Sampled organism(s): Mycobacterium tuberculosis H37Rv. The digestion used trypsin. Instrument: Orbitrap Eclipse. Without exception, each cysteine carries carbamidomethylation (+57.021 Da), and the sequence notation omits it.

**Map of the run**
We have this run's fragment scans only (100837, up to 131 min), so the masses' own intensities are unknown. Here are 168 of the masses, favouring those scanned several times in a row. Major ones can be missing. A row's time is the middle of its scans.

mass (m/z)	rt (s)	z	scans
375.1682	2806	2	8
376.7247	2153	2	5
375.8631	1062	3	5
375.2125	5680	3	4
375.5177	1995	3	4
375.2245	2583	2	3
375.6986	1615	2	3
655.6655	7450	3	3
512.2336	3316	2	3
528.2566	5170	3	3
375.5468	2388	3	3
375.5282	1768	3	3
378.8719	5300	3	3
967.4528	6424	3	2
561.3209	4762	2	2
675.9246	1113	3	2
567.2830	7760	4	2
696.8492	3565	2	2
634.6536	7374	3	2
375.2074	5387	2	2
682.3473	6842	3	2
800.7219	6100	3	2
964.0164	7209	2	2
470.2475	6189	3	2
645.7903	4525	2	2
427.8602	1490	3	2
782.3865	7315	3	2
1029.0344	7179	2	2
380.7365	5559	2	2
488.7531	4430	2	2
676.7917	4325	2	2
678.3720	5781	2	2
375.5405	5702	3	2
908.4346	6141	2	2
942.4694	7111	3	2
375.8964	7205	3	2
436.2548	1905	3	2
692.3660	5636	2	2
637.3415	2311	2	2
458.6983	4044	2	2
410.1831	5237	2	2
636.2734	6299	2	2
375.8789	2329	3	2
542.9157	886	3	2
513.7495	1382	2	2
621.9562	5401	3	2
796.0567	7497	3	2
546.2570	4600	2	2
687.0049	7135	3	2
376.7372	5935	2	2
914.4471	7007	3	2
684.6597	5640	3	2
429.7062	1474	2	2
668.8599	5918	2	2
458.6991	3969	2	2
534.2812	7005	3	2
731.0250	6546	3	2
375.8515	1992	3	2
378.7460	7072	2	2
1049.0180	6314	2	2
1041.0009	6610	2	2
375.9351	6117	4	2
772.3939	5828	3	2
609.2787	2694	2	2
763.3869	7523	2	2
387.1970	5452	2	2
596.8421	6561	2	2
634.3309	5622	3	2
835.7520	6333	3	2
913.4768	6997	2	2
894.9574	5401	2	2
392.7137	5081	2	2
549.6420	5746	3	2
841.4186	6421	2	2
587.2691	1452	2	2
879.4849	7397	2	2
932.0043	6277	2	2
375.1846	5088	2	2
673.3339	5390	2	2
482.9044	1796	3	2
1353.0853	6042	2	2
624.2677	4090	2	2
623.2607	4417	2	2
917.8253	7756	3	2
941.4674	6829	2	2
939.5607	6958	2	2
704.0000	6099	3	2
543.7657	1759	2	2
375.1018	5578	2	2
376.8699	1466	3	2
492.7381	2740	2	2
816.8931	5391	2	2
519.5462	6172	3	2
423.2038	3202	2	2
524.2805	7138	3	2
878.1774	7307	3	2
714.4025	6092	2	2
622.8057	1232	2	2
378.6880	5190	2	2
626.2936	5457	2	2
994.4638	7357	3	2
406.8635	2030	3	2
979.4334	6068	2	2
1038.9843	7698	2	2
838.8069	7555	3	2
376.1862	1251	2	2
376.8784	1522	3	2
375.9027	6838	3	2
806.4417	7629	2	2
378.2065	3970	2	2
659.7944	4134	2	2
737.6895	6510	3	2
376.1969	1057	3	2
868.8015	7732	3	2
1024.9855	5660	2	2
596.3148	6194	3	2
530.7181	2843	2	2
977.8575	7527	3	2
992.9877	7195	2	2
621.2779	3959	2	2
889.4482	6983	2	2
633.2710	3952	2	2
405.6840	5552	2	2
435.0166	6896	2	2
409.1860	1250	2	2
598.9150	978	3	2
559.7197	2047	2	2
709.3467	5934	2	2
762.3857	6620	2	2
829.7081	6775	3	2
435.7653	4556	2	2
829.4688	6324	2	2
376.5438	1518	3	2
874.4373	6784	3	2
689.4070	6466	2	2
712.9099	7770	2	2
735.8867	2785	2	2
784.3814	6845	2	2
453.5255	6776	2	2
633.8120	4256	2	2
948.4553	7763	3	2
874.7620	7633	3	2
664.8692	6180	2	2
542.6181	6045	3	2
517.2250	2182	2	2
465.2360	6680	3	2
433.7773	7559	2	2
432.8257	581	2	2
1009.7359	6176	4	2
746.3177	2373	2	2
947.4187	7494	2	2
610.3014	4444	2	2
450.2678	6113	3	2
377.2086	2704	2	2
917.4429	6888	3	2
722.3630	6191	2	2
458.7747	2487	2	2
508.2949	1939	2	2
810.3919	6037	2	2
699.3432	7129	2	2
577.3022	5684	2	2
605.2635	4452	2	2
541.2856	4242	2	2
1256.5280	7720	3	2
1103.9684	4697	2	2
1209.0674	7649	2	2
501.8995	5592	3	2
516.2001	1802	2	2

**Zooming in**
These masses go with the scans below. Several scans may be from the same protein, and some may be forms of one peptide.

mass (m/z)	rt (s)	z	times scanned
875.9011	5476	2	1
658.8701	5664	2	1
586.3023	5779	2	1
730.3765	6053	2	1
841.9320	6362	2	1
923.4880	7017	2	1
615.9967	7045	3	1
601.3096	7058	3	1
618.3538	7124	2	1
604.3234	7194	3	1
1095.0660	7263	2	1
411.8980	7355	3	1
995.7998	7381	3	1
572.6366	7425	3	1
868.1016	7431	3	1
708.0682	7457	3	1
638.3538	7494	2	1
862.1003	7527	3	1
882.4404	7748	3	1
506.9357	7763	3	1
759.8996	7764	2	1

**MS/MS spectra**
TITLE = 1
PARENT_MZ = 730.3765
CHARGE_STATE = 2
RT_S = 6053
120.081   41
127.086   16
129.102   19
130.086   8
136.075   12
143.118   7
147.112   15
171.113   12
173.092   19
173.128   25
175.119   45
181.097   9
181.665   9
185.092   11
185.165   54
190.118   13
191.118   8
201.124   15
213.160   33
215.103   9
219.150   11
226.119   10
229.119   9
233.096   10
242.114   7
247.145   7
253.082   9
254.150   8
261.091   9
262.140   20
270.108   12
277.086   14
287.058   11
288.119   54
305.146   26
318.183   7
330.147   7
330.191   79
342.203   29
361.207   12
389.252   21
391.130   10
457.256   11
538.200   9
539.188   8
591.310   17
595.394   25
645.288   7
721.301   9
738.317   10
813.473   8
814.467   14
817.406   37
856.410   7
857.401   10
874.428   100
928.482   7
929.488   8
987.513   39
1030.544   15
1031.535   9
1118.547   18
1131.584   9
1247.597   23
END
Putative IDs:
* LVEMLGPESDTLR - 0.99
Annotation:
- 175.12: y1
- 389.25: y3
- 591.31: y5
- 817.41: y7
- 874.43: y8
- 987.51: y9
- 1118.55: y10
- 1247.60: y11
- 213.16: b2
- 342.20: b3
- 856.41: y8-H2O
- 857.40: y8-NH3
- 185.17: a2

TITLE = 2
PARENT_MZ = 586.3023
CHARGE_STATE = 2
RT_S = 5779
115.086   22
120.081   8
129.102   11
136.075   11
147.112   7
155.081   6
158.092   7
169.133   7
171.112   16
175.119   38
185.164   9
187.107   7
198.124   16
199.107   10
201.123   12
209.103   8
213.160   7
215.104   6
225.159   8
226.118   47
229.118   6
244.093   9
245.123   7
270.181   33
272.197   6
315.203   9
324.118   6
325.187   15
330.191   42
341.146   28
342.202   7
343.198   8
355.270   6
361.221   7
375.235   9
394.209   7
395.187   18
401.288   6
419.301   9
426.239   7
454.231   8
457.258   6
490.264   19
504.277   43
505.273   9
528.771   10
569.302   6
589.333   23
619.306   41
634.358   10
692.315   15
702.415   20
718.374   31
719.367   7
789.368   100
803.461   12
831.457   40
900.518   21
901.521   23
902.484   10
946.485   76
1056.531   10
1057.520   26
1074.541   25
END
Putative IDs:
* PQDLVDETVR - 0.99
Annotation:
- 175.12: y1
- 375.24: y3
- 504.28: y4
- 619.31: y5
- 718.37: y6
- 831.46: y7
- 946.49: y8
- 1074.54: y9
- 226.12: b2
- 341.15: b3
- 454.23: b4
- 158.09: y1-NH3
- 1056.53: y9-H2O
- 1057.52: y9-NH3
- 528.77: y9-H2O++
- 324.12: b3-NH3
- 198.12: a2
- 185.16: internal-LV-CO
- 187.11: internal-VD-CO
- 201.12: internal-TV
- 213.16: internal-LV
- 215.10: internal-VD
- 229.12: internal-DL
- 244.09: internal-QD

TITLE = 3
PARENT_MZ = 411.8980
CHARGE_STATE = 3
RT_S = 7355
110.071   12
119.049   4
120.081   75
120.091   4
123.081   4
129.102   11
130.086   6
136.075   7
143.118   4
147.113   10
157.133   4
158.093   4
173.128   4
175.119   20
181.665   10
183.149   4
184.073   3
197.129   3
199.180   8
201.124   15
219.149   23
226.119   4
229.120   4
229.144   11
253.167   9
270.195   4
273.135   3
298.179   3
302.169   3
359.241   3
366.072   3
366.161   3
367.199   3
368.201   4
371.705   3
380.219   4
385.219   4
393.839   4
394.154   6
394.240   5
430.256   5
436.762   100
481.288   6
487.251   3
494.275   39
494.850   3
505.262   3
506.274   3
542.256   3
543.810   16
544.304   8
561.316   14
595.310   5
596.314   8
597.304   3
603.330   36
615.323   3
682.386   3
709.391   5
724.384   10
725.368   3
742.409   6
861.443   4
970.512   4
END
Putative IDs:
* FVDIRPVTMR - 0.99
Annotation:
- 175.12: y1
- 506.27: y4
- 603.33: y5
- 302.17: y5++
- 380.22: y6++
- 436.76: y7++
- 494.28: y8++
- 543.81: y9++
- 158.09: y1-NH3
- 742.41: y6-NH3
- 371.71: y6-NH3++
- 970.51: y8-NH3
- 219.15: a2
- 173.13: internal-VT-CO
- 197.13: internal-PV
- 201.12: internal-VT
- 229.12: internal-DI
- 270.20: internal-IR
- 298.18: internal-PVT
- 385.22: internal-DIR
- 120.08: immonium F

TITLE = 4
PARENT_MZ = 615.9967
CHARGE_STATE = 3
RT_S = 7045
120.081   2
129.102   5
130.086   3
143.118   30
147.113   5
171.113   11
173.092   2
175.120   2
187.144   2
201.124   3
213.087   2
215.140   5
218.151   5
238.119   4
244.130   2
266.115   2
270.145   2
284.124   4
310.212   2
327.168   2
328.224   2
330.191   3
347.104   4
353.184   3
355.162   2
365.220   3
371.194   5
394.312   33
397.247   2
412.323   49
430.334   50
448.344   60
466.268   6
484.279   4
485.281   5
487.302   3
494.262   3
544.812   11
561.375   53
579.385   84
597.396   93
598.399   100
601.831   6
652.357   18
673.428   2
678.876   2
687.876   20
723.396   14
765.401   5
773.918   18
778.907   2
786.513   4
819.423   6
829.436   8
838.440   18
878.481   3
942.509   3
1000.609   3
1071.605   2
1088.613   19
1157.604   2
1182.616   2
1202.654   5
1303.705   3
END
Putative IDs:
* AVETAATNPLIRDEFAK - 0.99
Annotation:
- 147.11: y1
- 218.15: y2
- 365.22: y3
- 494.26: y4
- 878.48: y7
- 1088.61: y9
- 544.81: y9++
- 1202.65: y10
- 601.83: y10++
- 1303.71: y11
- 652.36: y11++
- 687.88: y12++
- 723.40: y13++
- 773.92: y14++
- 838.44: y15++
- 171.11: b2
- 129.10: y1-H2O
- 130.09: y1-NH3
- 201.12: y2-NH3
- 678.88: y12-H2O++
- 829.44: y15-H2O++
- 143.12: a2
- 244.13: internal-TAA
- 120.08: immonium F

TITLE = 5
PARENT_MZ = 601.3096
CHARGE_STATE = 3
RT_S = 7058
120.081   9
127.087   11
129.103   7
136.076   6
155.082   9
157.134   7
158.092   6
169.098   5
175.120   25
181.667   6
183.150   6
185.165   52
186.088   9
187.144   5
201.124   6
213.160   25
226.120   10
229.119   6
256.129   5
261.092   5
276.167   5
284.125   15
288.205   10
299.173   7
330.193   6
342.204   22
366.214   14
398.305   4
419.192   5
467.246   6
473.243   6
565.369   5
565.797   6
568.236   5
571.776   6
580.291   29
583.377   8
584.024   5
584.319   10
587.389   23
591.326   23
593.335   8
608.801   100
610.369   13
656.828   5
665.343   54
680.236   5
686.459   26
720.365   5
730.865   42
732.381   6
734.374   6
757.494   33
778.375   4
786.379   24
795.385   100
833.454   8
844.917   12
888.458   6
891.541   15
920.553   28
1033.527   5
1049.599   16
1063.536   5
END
Against scan 1, the neutral mass is about 342.17 Da heavier. The peaks in common include that scan's b2, b3 and y1.
Putative IDs:
* LVEMLGPESDTLRGER - 0.99
Annotation:
- 175.12: y1
- 366.21: y6++
- 467.25: y8++
- 580.29: y10++
- 608.80: y11++
- 665.34: y12++
- 730.87: y13++
- 795.39: y14++
- 844.92: y15++
- 213.16: b2
- 342.20: b3
- 473.24: b4
- 158.09: y1-NH3
- 571.78: y10-NH3++
- 656.83: y12-NH3++
- 786.38: y14-H2O++
- 185.17: a2
- 127.09: internal-GP-CO
- 155.08: internal-GP
- 201.12: internal-VE-CO
- 229.12: internal-VE
- 261.09: internal-EM
- 284.13: internal-GPE

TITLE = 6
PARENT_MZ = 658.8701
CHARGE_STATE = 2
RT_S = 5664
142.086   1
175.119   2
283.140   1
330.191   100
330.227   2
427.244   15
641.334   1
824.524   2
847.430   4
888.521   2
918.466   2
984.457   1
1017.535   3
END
Putative IDs: no reliable match

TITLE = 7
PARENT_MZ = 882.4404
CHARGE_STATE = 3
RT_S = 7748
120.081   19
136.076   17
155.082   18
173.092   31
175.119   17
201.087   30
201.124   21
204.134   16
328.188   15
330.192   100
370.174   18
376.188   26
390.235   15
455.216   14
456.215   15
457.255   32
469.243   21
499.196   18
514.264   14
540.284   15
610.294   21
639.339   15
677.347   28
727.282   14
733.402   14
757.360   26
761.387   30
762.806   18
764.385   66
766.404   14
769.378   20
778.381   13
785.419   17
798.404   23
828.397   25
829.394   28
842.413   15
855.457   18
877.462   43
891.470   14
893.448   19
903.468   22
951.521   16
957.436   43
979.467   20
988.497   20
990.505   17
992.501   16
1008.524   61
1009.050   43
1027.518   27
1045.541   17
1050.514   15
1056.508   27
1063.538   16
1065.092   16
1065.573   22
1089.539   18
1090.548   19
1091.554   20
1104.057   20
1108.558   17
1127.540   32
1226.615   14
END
Putative IDs:
* LFDMVTALSAPGSQVAVEAFTM[Oxidation]NTK isolated at M+1 - 0.90
Annotation:
- 610.29: y5
- 757.36: y6
- 828.40: y7
- 957.44: y8
- 1056.51: y9
- 1127.54: y10
- 1226.62: y11
- 798.40: y15++
- 376.19: b3
- 778.38: b7
- 891.47: b8
- 173.09: y3-NH3++
- 370.17: y6-H2O++
- 469.24: internal-PGSQV
- 540.28: internal-PGSQVA
- 120.08: immonium F
- 829.39: y7 isotope

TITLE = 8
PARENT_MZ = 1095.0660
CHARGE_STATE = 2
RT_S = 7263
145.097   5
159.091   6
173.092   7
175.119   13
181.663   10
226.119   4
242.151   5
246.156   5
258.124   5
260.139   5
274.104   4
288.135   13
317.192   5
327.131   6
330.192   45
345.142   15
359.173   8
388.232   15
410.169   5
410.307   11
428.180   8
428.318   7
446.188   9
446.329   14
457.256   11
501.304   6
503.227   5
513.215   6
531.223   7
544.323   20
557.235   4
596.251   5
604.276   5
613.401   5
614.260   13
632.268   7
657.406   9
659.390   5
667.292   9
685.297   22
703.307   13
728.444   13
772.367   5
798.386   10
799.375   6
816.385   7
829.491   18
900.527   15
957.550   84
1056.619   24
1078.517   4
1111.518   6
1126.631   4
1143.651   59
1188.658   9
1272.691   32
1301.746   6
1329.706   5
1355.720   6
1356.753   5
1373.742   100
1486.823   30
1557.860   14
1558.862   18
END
Putative IDs:
* TAGDTWAITESVGATALGVAAAR - 0.99
Annotation:
- 175.12: y1
- 246.16: y2
- 317.19: y3
- 388.23: y4
- 544.32: y6
- 657.41: y7
- 728.44: y8
- 829.49: y9
- 900.53: y10
- 957.55: y11
- 1056.62: y12
- 1143.65: y13
- 1272.69: y14
- 1373.74: y15
- 1486.82: y16
- 1557.86: y17
- 173.09: b2
- 345.14: b4
- 446.19: b5
- 632.27: b6
- 703.31: b7
- 816.39: b8
- 1126.63: y13-NH3
- 1355.72: y15-H2O
- 327.13: b4-H2O
- 428.18: b5-H2O
- 614.26: b6-H2O
- 685.30: b7-H2O
- 798.39: b8-H2O
- 145.10: a2
- 604.28: a6
- 242.15: internal-ALG
- 258.12: internal-WA
- 260.14: internal-TW-CO
- 274.10: internal-GDT
- 288.14: internal-TW
- 359.17: internal-TWA
- 159.09: immonium W
- 1558.86: y17 isotope

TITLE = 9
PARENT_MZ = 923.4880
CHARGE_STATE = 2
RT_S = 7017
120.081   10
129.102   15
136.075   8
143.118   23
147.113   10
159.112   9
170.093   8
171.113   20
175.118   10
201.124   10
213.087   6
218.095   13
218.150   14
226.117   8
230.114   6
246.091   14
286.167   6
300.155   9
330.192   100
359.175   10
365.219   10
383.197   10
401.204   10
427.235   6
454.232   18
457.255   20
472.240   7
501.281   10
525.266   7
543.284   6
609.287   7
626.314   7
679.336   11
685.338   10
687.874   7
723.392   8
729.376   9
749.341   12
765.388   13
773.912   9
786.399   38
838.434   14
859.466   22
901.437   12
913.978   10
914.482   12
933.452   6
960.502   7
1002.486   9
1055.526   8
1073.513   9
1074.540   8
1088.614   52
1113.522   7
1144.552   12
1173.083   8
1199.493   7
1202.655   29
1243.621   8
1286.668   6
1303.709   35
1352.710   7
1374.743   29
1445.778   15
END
The same neutral mass as scan 4, at another charge and at about the same time. Shared peaks include scan 4's y3, y9, y10, y11, y12++, y13++, y14++ and y15++.
Putative IDs:
* AVETAATNPLIRDEFAK - 0.99
Annotation:
- 147.11: y1
- 218.15: y2
- 365.22: y3
- 609.29: y5
- 765.39: y6
- 1088.61: y9
- 1202.66: y10
- 1303.71: y11
- 1374.74: y12
- 687.87: y12++
- 1445.78: y13
- 723.39: y13++
- 773.91: y14++
- 838.43: y15++
- 171.11: b2
- 300.16: b3
- 401.20: b4
- 472.24: b5
- 1352.71: b13
- 129.10: y1-H2O
- 201.12: y2-NH3
- 1286.67: y11-NH3
- 383.20: b4-H2O
- 454.23: b5-H2O
- 525.27: b6-H2O
- 626.31: b7-H2O
- 143.12: a2
- 914.48: precursor-H2O++
- 120.08: immonium F

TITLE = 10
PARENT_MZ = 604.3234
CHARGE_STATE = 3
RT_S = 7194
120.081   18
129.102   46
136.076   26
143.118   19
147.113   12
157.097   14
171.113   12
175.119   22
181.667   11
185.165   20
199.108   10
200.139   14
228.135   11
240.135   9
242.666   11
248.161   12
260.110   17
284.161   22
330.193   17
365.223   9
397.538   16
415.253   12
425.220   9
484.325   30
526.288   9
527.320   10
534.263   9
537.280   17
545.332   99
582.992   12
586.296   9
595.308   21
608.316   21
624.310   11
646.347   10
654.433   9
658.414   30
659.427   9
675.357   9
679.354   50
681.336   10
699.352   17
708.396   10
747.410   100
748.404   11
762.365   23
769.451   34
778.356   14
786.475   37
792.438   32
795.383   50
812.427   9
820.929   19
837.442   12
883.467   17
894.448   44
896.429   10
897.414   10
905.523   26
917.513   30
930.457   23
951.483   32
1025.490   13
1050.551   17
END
Putative IDs:
* KQFGYGNVMQIPTVTK - 0.99
Annotation:
- 147.11: y1
- 248.16: y2
- 545.33: y5
- 658.41: y6
- 786.48: y7
- 917.51: y8
- 624.31: b5
- 681.34: b6
- 795.38: b7
- 894.45: b8
- 1025.49: b9
- 129.10: y1-H2O
- 527.32: y5-H2O
- 769.45: y7-NH3
- 240.14: b2-NH3
- 120.08: b2-H2O++
- 778.36: b7-NH3
- 136.08: immonium Y
Looks chimeric with: ERGEQVIAPAPMPFDR, charge 3, m/z 604.97; its peaks: y1 175.12, y6 762.37, b7 812.43, b8 883.47, y8 930.46

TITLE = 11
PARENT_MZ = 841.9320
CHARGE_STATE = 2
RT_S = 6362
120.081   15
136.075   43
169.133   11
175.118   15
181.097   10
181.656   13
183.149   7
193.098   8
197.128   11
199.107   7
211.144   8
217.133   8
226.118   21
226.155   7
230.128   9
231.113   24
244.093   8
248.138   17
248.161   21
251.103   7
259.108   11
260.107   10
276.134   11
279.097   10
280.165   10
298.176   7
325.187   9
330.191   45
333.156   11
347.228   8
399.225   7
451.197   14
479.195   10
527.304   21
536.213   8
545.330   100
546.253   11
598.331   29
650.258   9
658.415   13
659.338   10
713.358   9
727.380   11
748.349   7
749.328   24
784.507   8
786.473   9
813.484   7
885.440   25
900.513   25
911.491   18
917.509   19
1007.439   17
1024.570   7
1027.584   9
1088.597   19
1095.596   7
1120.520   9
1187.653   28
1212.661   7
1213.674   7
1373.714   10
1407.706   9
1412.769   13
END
Compared with scan 10, this peptide measures about 128.10 Da lighter. Shared peaks include scan 10's y2, y5, y6, y7 and y8.
Putative IDs:
* QFGYGNVMQIPTVTK - 0.99
Annotation:
- 248.16: y2
- 347.23: y3
- 545.33: y5
- 658.42: y6
- 786.47: y7
- 917.51: y8
- 1187.65: y11
- 276.13: b2
- 333.16: b3
- 259.11: b2-NH3
- 479.20: b4-NH3
- 536.21: b5-NH3
- 650.26: b6-NH3
- 748.35: b7-H2O
- 749.33: b7-NH3
- 1007.44: b9-H2O
- 1120.52: b10-H2O
- 248.14: a2
- 181.10: internal-PT-H2O
- 199.11: internal-PT
- 260.11: internal-MQ
- 280.17: internal-PTV-H2O
- 298.18: internal-PTV
- 399.23: internal-PTVT
- 120.08: immonium F
- 136.08: immonium Y
Looks chimeric with: LPVYDAIVVDAPPTGR, charge 2, m/z 841.96; its peaks: y1 175.12, b2 211.14, y6 598.33, b6 659.34, y7 713.36, y9 911.49, y13 1373.71

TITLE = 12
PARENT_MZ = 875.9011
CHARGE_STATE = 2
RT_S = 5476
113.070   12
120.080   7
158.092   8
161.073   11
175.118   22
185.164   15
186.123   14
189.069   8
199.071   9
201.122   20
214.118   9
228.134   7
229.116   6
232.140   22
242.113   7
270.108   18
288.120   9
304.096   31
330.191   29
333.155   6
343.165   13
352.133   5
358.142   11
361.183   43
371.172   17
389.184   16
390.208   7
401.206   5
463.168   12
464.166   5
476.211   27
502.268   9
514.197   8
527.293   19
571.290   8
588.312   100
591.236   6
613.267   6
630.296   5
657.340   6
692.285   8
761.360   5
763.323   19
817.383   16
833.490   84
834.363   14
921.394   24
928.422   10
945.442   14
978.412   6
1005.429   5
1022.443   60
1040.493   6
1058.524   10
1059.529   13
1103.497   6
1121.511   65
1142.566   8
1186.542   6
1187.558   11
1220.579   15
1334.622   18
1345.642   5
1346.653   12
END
Putative IDs:
* GMDINVVTSAATDDEGR - 0.99
Annotation:
- 175.12: y1
- 232.14: y2
- 361.18: y3
- 476.21: y4
- 591.24: y5
- 692.29: y6
- 763.32: y7
- 834.36: y8
- 921.39: y9
- 1022.44: y10
- 1121.51: y11
- 1220.58: y12
- 1334.62: y13
- 189.07: b2
- 304.10: b3
- 630.30: b6
- 1059.53: b11
- 158.09: y1-NH3
- 1005.43: y10-NH3
- 1103.50: y11-H2O
- 514.20: b5-NH3
- 613.27: b6-NH3
- 1142.57: b12-H2O
- 161.07: a2
- 186.12: internal-NV-CO
- 201.12: internal-VT
- 214.12: internal-NV
- 228.13: internal-IN
- 270.11: internal-ATD-H2O
- 288.12: internal-ATD
- 343.17: internal-DIN
Looks chimeric with: VIQGFM[Oxidation]IQGGDPTGTGR, charge 2, m/z 875.44; its peaks: y4 390.21, y6 588.31, y9 817.38, y10 945.44, y11 1058.52

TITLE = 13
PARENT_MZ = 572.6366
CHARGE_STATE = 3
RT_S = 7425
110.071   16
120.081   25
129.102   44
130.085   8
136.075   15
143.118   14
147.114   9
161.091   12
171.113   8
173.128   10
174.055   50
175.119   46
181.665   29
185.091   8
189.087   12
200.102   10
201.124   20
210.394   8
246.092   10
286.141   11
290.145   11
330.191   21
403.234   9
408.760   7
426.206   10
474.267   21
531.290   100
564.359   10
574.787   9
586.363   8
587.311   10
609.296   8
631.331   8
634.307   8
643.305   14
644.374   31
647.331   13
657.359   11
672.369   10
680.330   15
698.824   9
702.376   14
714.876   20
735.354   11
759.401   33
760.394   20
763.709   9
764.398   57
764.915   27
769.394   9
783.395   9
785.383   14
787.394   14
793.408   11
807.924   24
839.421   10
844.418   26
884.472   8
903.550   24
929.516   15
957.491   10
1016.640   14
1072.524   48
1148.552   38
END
Putative IDs:
* TSVDRLDGLDLGALDR - 0.99
Annotation:
- 175.12: y1
- 290.15: y2
- 403.23: y3
- 474.27: y4
- 531.29: y5
- 644.37: y6
- 759.40: y7
- 929.52: y9
- 657.36: y12++
- 714.88: y13++
- 764.40: y14++
- 807.92: y15++
- 189.09: b2
- 672.37: b6
- 787.39: b7
- 844.42: b8
- 957.49: b9
- 1072.52: b10
- 769.39: b7-H2O
- 161.09: a2
- 143.12: internal-GL-CO
- 171.11: internal-GL
- 286.14: internal-LDG

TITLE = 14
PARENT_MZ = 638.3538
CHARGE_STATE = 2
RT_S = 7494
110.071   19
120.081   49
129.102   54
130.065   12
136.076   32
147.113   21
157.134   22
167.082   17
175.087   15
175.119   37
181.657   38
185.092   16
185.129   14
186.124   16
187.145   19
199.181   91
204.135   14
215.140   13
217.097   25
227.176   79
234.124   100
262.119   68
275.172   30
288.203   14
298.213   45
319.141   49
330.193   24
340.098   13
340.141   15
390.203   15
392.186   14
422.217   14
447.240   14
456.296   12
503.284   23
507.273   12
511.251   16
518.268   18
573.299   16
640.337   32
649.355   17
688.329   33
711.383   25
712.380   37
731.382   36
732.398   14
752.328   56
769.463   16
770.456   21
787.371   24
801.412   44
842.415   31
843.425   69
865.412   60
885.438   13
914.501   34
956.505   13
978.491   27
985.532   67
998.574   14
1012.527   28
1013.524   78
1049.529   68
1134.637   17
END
Putative IDs:
* LLALIDM[Oxidation]LSDR - 0.99
Annotation:
- 175.12: y1
- 752.33: y6
- 865.41: y7
- 978.49: y8
- 1049.53: y9
- 227.18: b2
- 298.21: b3
- 688.33: y6-CH4SO
- 801.41: y7-CH4SO
- 914.50: y8-CH4SO
- 985.53: y9-CH4SO
- 573.30: y10-NH3++
- 199.18: a2
Looks chimeric with: NFGIMAHIDAGK, charge 2, m/z 637.32; its peaks: y1 147.11, y2 204.14, b2 262.12, y3 275.17, b3 319.14, y5 503.28, y7 711.38, y8 842.42, y10 1012.53

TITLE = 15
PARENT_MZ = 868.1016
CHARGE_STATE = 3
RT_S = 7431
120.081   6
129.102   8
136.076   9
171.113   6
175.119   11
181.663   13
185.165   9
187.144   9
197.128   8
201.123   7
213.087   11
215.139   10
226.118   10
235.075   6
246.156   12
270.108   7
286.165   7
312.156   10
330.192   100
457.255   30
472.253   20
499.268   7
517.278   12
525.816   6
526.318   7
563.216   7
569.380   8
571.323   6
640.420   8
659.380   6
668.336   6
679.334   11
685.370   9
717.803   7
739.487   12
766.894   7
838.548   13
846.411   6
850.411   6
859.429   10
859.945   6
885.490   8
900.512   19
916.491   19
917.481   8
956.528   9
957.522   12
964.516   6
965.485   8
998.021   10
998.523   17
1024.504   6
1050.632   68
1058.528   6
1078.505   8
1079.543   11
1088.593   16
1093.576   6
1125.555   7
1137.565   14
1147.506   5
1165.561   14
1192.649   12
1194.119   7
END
Putative IDs:
* M[Oxidation]SEQAEGKDTAAESVPDVVAPLIAR isolated at M+2 - 0.90
Annotation:
- 175.12: y1
- 246.16: y2
- 569.38: y5
- 640.42: y6
- 739.49: y7
- 838.55: y8
- 1050.63: y10
- 525.82: y10++
- 235.08: b2
- 563.22: b5
- 526.32: y10++ isotope

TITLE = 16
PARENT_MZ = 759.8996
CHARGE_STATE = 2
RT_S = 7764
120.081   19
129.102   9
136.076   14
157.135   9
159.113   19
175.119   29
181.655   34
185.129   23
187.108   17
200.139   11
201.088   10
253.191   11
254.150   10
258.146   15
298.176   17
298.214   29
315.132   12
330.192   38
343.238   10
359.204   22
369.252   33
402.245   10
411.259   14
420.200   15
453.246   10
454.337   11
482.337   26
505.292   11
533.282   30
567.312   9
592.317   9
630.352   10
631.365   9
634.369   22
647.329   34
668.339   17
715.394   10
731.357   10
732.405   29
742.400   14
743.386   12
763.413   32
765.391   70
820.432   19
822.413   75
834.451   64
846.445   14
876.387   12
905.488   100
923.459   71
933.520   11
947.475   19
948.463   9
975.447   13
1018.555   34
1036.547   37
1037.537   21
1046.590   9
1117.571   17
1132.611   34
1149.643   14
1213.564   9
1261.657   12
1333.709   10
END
Putative IDs:
* SVAENLAAEAAAFVR - 0.99
Annotation:
- 175.12: y1
- 634.37: y6
- 763.41: y7
- 834.45: y8
- 905.49: y9
- 453.25: y9++
- 1132.61: y11
- 1261.66: y12
- 187.11: b2
- 258.15: b3
- 159.11: a2
- 315.13: internal-AEN
- 120.08: immonium F
Looks chimeric with: ALLALLTGPPPDSPR, charge 2, m/z 759.44; its peaks: b2 185.13, b3 298.21, y3 359.20, b4 369.25, b5 482.34, y6 668.34, y7 765.39, y8 822.41, y9 923.46, y10 1036.55

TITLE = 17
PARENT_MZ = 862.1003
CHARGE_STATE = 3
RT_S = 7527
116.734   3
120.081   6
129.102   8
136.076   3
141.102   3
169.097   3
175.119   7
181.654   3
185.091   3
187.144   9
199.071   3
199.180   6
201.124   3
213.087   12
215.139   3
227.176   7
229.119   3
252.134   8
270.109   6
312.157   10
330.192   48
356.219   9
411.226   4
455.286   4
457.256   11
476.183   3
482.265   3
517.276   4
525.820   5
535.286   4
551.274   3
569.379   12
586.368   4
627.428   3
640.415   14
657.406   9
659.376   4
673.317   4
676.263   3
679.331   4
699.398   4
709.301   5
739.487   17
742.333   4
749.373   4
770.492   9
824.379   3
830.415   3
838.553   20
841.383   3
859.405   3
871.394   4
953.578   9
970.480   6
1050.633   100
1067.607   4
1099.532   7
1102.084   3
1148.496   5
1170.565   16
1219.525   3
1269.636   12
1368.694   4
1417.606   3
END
Putative IDs:
* MSEQAEGKDTAAESVPDVVAPLIAR - 0.90
Annotation:
- 175.12: y1
- 569.38: y5
- 640.42: y6
- 739.49: y7
- 838.55: y8
- 953.58: y9
- 1050.63: y10
- 525.82: y10++
- 476.18: b4
- 676.26: b6
- 1148.50: b11
- 1219.53: b12
- 1417.61: b14-H2O
- 709.30: b14-H2O++
- 141.10: internal-AP-CO
- 169.10: internal-AP
- 185.09: internal-PD-CO
- 213.09: internal-PD
- 312.16: internal-VPD
- 411.23: internal-VPDV
- 482.27: internal-PDVVA
Looks chimeric with: LLEVVAESDEHLLEK, charge 2, m/z 862.46; its peaks: b2 227.18, b3 356.22, b4 455.29, y8 970.48, y9 1099.53, y10 1170.57, y11 1269.64

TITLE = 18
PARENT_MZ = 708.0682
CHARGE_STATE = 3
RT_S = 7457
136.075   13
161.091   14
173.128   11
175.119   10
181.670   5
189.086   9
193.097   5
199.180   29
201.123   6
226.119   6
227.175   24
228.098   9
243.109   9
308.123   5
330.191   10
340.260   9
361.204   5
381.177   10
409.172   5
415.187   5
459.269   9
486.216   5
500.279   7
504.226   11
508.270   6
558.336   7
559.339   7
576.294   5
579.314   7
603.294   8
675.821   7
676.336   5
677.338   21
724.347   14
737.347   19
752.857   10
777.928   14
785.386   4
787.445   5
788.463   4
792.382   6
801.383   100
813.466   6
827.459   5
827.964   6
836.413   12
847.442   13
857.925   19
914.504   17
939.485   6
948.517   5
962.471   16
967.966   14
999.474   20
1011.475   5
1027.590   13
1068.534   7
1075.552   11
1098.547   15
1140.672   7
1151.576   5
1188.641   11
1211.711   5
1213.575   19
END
Putative IDs:
* LINGAVN[Deamidated]DLALITGQKPEVR - 0.90
Annotation:
- 175.12: y1
- 500.28: y4
- 914.50: y8
- 1027.59: y9
- 1140.67: y10
- 1211.71: y11
- 777.93: y14++
- 827.46: y15++
- 948.52: y18++
- 227.18: b2
- 199.18: a2
- 827.96: y15++ isotope

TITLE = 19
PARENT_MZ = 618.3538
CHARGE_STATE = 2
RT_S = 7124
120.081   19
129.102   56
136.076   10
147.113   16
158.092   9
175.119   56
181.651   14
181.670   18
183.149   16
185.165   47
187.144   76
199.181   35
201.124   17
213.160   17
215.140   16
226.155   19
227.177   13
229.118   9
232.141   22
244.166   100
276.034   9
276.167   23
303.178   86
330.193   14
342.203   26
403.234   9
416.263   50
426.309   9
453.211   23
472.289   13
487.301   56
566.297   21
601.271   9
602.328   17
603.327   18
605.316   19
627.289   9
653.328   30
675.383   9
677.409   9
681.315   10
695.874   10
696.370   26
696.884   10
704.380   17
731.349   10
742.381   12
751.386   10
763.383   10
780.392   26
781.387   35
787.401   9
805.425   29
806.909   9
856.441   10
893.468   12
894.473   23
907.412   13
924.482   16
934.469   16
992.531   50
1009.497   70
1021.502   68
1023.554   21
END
Putative IDs:
* VLVDLHSIDPK - 0.99
Annotation:
- 147.11: y1
- 244.17: y2
- 696.37: y6
- 924.48: y8
- 1023.55: y9
- 213.16: b2
- 677.41: b6
- 992.53: b9
- 129.10: y1-H2O
- 226.16: y2-H2O
- 330.19: b6-H2O++
- 185.17: a2
- 453.21: internal-DLHS

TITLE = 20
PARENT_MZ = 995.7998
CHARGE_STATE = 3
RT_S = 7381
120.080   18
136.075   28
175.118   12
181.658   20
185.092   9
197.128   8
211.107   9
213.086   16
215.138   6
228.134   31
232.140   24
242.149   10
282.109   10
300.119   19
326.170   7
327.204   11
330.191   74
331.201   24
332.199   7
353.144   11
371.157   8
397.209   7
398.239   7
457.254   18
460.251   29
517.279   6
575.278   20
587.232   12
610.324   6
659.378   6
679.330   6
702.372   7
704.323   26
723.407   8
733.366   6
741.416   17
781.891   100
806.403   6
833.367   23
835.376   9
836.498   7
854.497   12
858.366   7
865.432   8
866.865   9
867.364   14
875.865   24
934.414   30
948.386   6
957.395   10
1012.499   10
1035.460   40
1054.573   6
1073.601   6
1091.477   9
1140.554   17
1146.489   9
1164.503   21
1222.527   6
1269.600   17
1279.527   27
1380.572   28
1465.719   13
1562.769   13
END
Putative IDs:
* VQVALTELFAYPDSATDETTEEDEVGR - 0.99
Annotation:
- 175.12: y1
- 232.14: y2
- 460.25: y4
- 575.28: y5
- 704.32: y6
- 833.37: y7
- 934.41: y8
- 1035.46: y9
- 1164.50: y10
- 1279.53: y11
- 1380.57: y12
- 875.87: y16++
- 957.40: y17++
- 228.13: b2
- 327.20: b3
- 398.24: b4
- 741.42: b7
- 854.50: b8
- 1146.49: y10-H2O
- 866.87: y16-H2O++
- 867.36: y16-NH3++
- 948.39: y17-H2O++
- 211.11: b2-NH3
- 723.41: b7-H2O
- 836.50: b8-H2O
- 185.09: internal-PD-CO
- 213.09: internal-PD
- 282.11: internal-PDS-H2O
- 300.12: internal-PDS
- 332.20: internal-LFA
- 371.16: internal-PDSA
- 587.23: internal-PDSATD
- 120.08: immonium F
- 136.08: immonium Y
Looks chimeric with: ITTNPPVEGAFYWLNNR, charge 2, m/z 996.50; its peaks: b2 215.14, y5 702.37, y6 865.43, y7 1012.50, y9 1140.55, y10 1269.60, y12 1465.72, y13 1562.77

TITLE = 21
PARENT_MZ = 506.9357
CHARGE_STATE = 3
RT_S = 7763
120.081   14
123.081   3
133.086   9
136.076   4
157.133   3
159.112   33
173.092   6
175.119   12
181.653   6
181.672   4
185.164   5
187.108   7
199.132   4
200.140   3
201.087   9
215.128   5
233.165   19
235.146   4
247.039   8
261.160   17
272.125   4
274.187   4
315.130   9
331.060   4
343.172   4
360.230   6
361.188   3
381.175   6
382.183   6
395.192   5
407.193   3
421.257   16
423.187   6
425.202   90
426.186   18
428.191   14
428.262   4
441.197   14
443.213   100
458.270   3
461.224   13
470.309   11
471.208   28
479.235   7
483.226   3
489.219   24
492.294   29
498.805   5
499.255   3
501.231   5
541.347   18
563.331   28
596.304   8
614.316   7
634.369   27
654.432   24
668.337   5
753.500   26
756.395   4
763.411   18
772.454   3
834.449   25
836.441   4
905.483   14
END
Same neutral mass as scan 16, in a different charge state and at about the same time. Shared peaks include that scan's b2, y1, y6, y7, y8 and y9.
Putative IDs:
* SVAENLAAEAAAFVR - 0.99
Annotation:
- 175.12: y1
- 274.19: y2
- 421.26: y3
- 492.29: y4
- 563.33: y5
- 634.37: y6
- 763.41: y7
- 834.45: y8
- 905.48: y9
- 187.11: b2
- 501.23: b5
- 614.32: b6
- 756.40: b8
- 596.30: b6-H2O
- 159.11: a2
- 272.13: internal-AAE
- 315.13: internal-AEN
- 361.19: internal-AAAF
- 120.08: immonium F

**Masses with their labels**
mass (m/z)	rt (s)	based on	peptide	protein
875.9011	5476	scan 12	GMDINVVTSAATDDEGR	rplE
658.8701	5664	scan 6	unassigned	-
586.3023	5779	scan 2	PQDLVDETVR	Rv0145
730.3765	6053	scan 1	LVEMLGPESDTLR	Rv2926c
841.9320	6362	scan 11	QFGYGNVMQIPTVTK	rplE
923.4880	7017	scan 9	AVETAATNPLIRDEFAK	Rv0145
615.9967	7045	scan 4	AVETAATNPLIRDEFAK	Rv0145
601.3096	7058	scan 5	LVEMLGPESDTLRGER	Rv2926c
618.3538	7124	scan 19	VLVDLHSIDPK	fadE36
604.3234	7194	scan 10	KQFGYGNVMQIPTVTK	rplE
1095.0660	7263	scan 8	TAGDTWAITESVGATALGVAAAR	Rv0145
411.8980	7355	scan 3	FVDIRPVTMR	Conserved protein (O06418)
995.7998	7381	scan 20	VQVALTELFAYPDSATDETTEEDEVGR	Rv2926c
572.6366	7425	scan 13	TSVDRLDGLDLGALDR	fadE36
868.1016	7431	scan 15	M[Oxidation]SEQAEGKDTAAESVPDVVAPLIAR isolated at M+2	fadE36
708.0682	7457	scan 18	LINGAVN[Deamidated]DLALITGQKPEVR	rplE
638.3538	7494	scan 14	LLALIDM[Oxidation]LSDR	Possible transcriptional regulatory protein (O06299)
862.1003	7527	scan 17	MSEQAEGKDTAAESVPDVVAPLIAR	fadE36
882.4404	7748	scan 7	LFDMVTALSAPGSQVAVEAFTM[Oxidation]NTK isolated at M+1	Rv0145
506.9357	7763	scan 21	SVAENLAAEAAAFVR	suhB
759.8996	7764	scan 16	SVAENLAAEAAAFVR	suhB

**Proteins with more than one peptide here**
- Scans 1, 5 and 20: 3 peptides of Uncharacterized protein Rv2926c (Rv2926c, P9WL17). These scans cover residues 107-133 and 192-207 of its 207 residues.
- Scans 2, 4, 7, 8 and 9: 4 peptides of Putative S-adenosyl-L-methionine-dependent methyltransferase Rv0145 (Rv0145, P9WFJ1). These scans cover residues 10-49, 203-227 and 287-296 of its 311 residues.
- Scans 10, 11, 12 and 18: 4 peptides of Large ribosomal subunit protein uL5 (rplE, P9WH83). These scans cover residues 25-40, 56-75 and 158-174 of its 187 residues.
- Scans 13, 15, 17 and 19: 3 peptides of Possible acyl-CoA dehydrogenase FadE36 (fadE36, O69727). These scans cover residues 2-17, 140-150 and 317-341 of its 351 residues.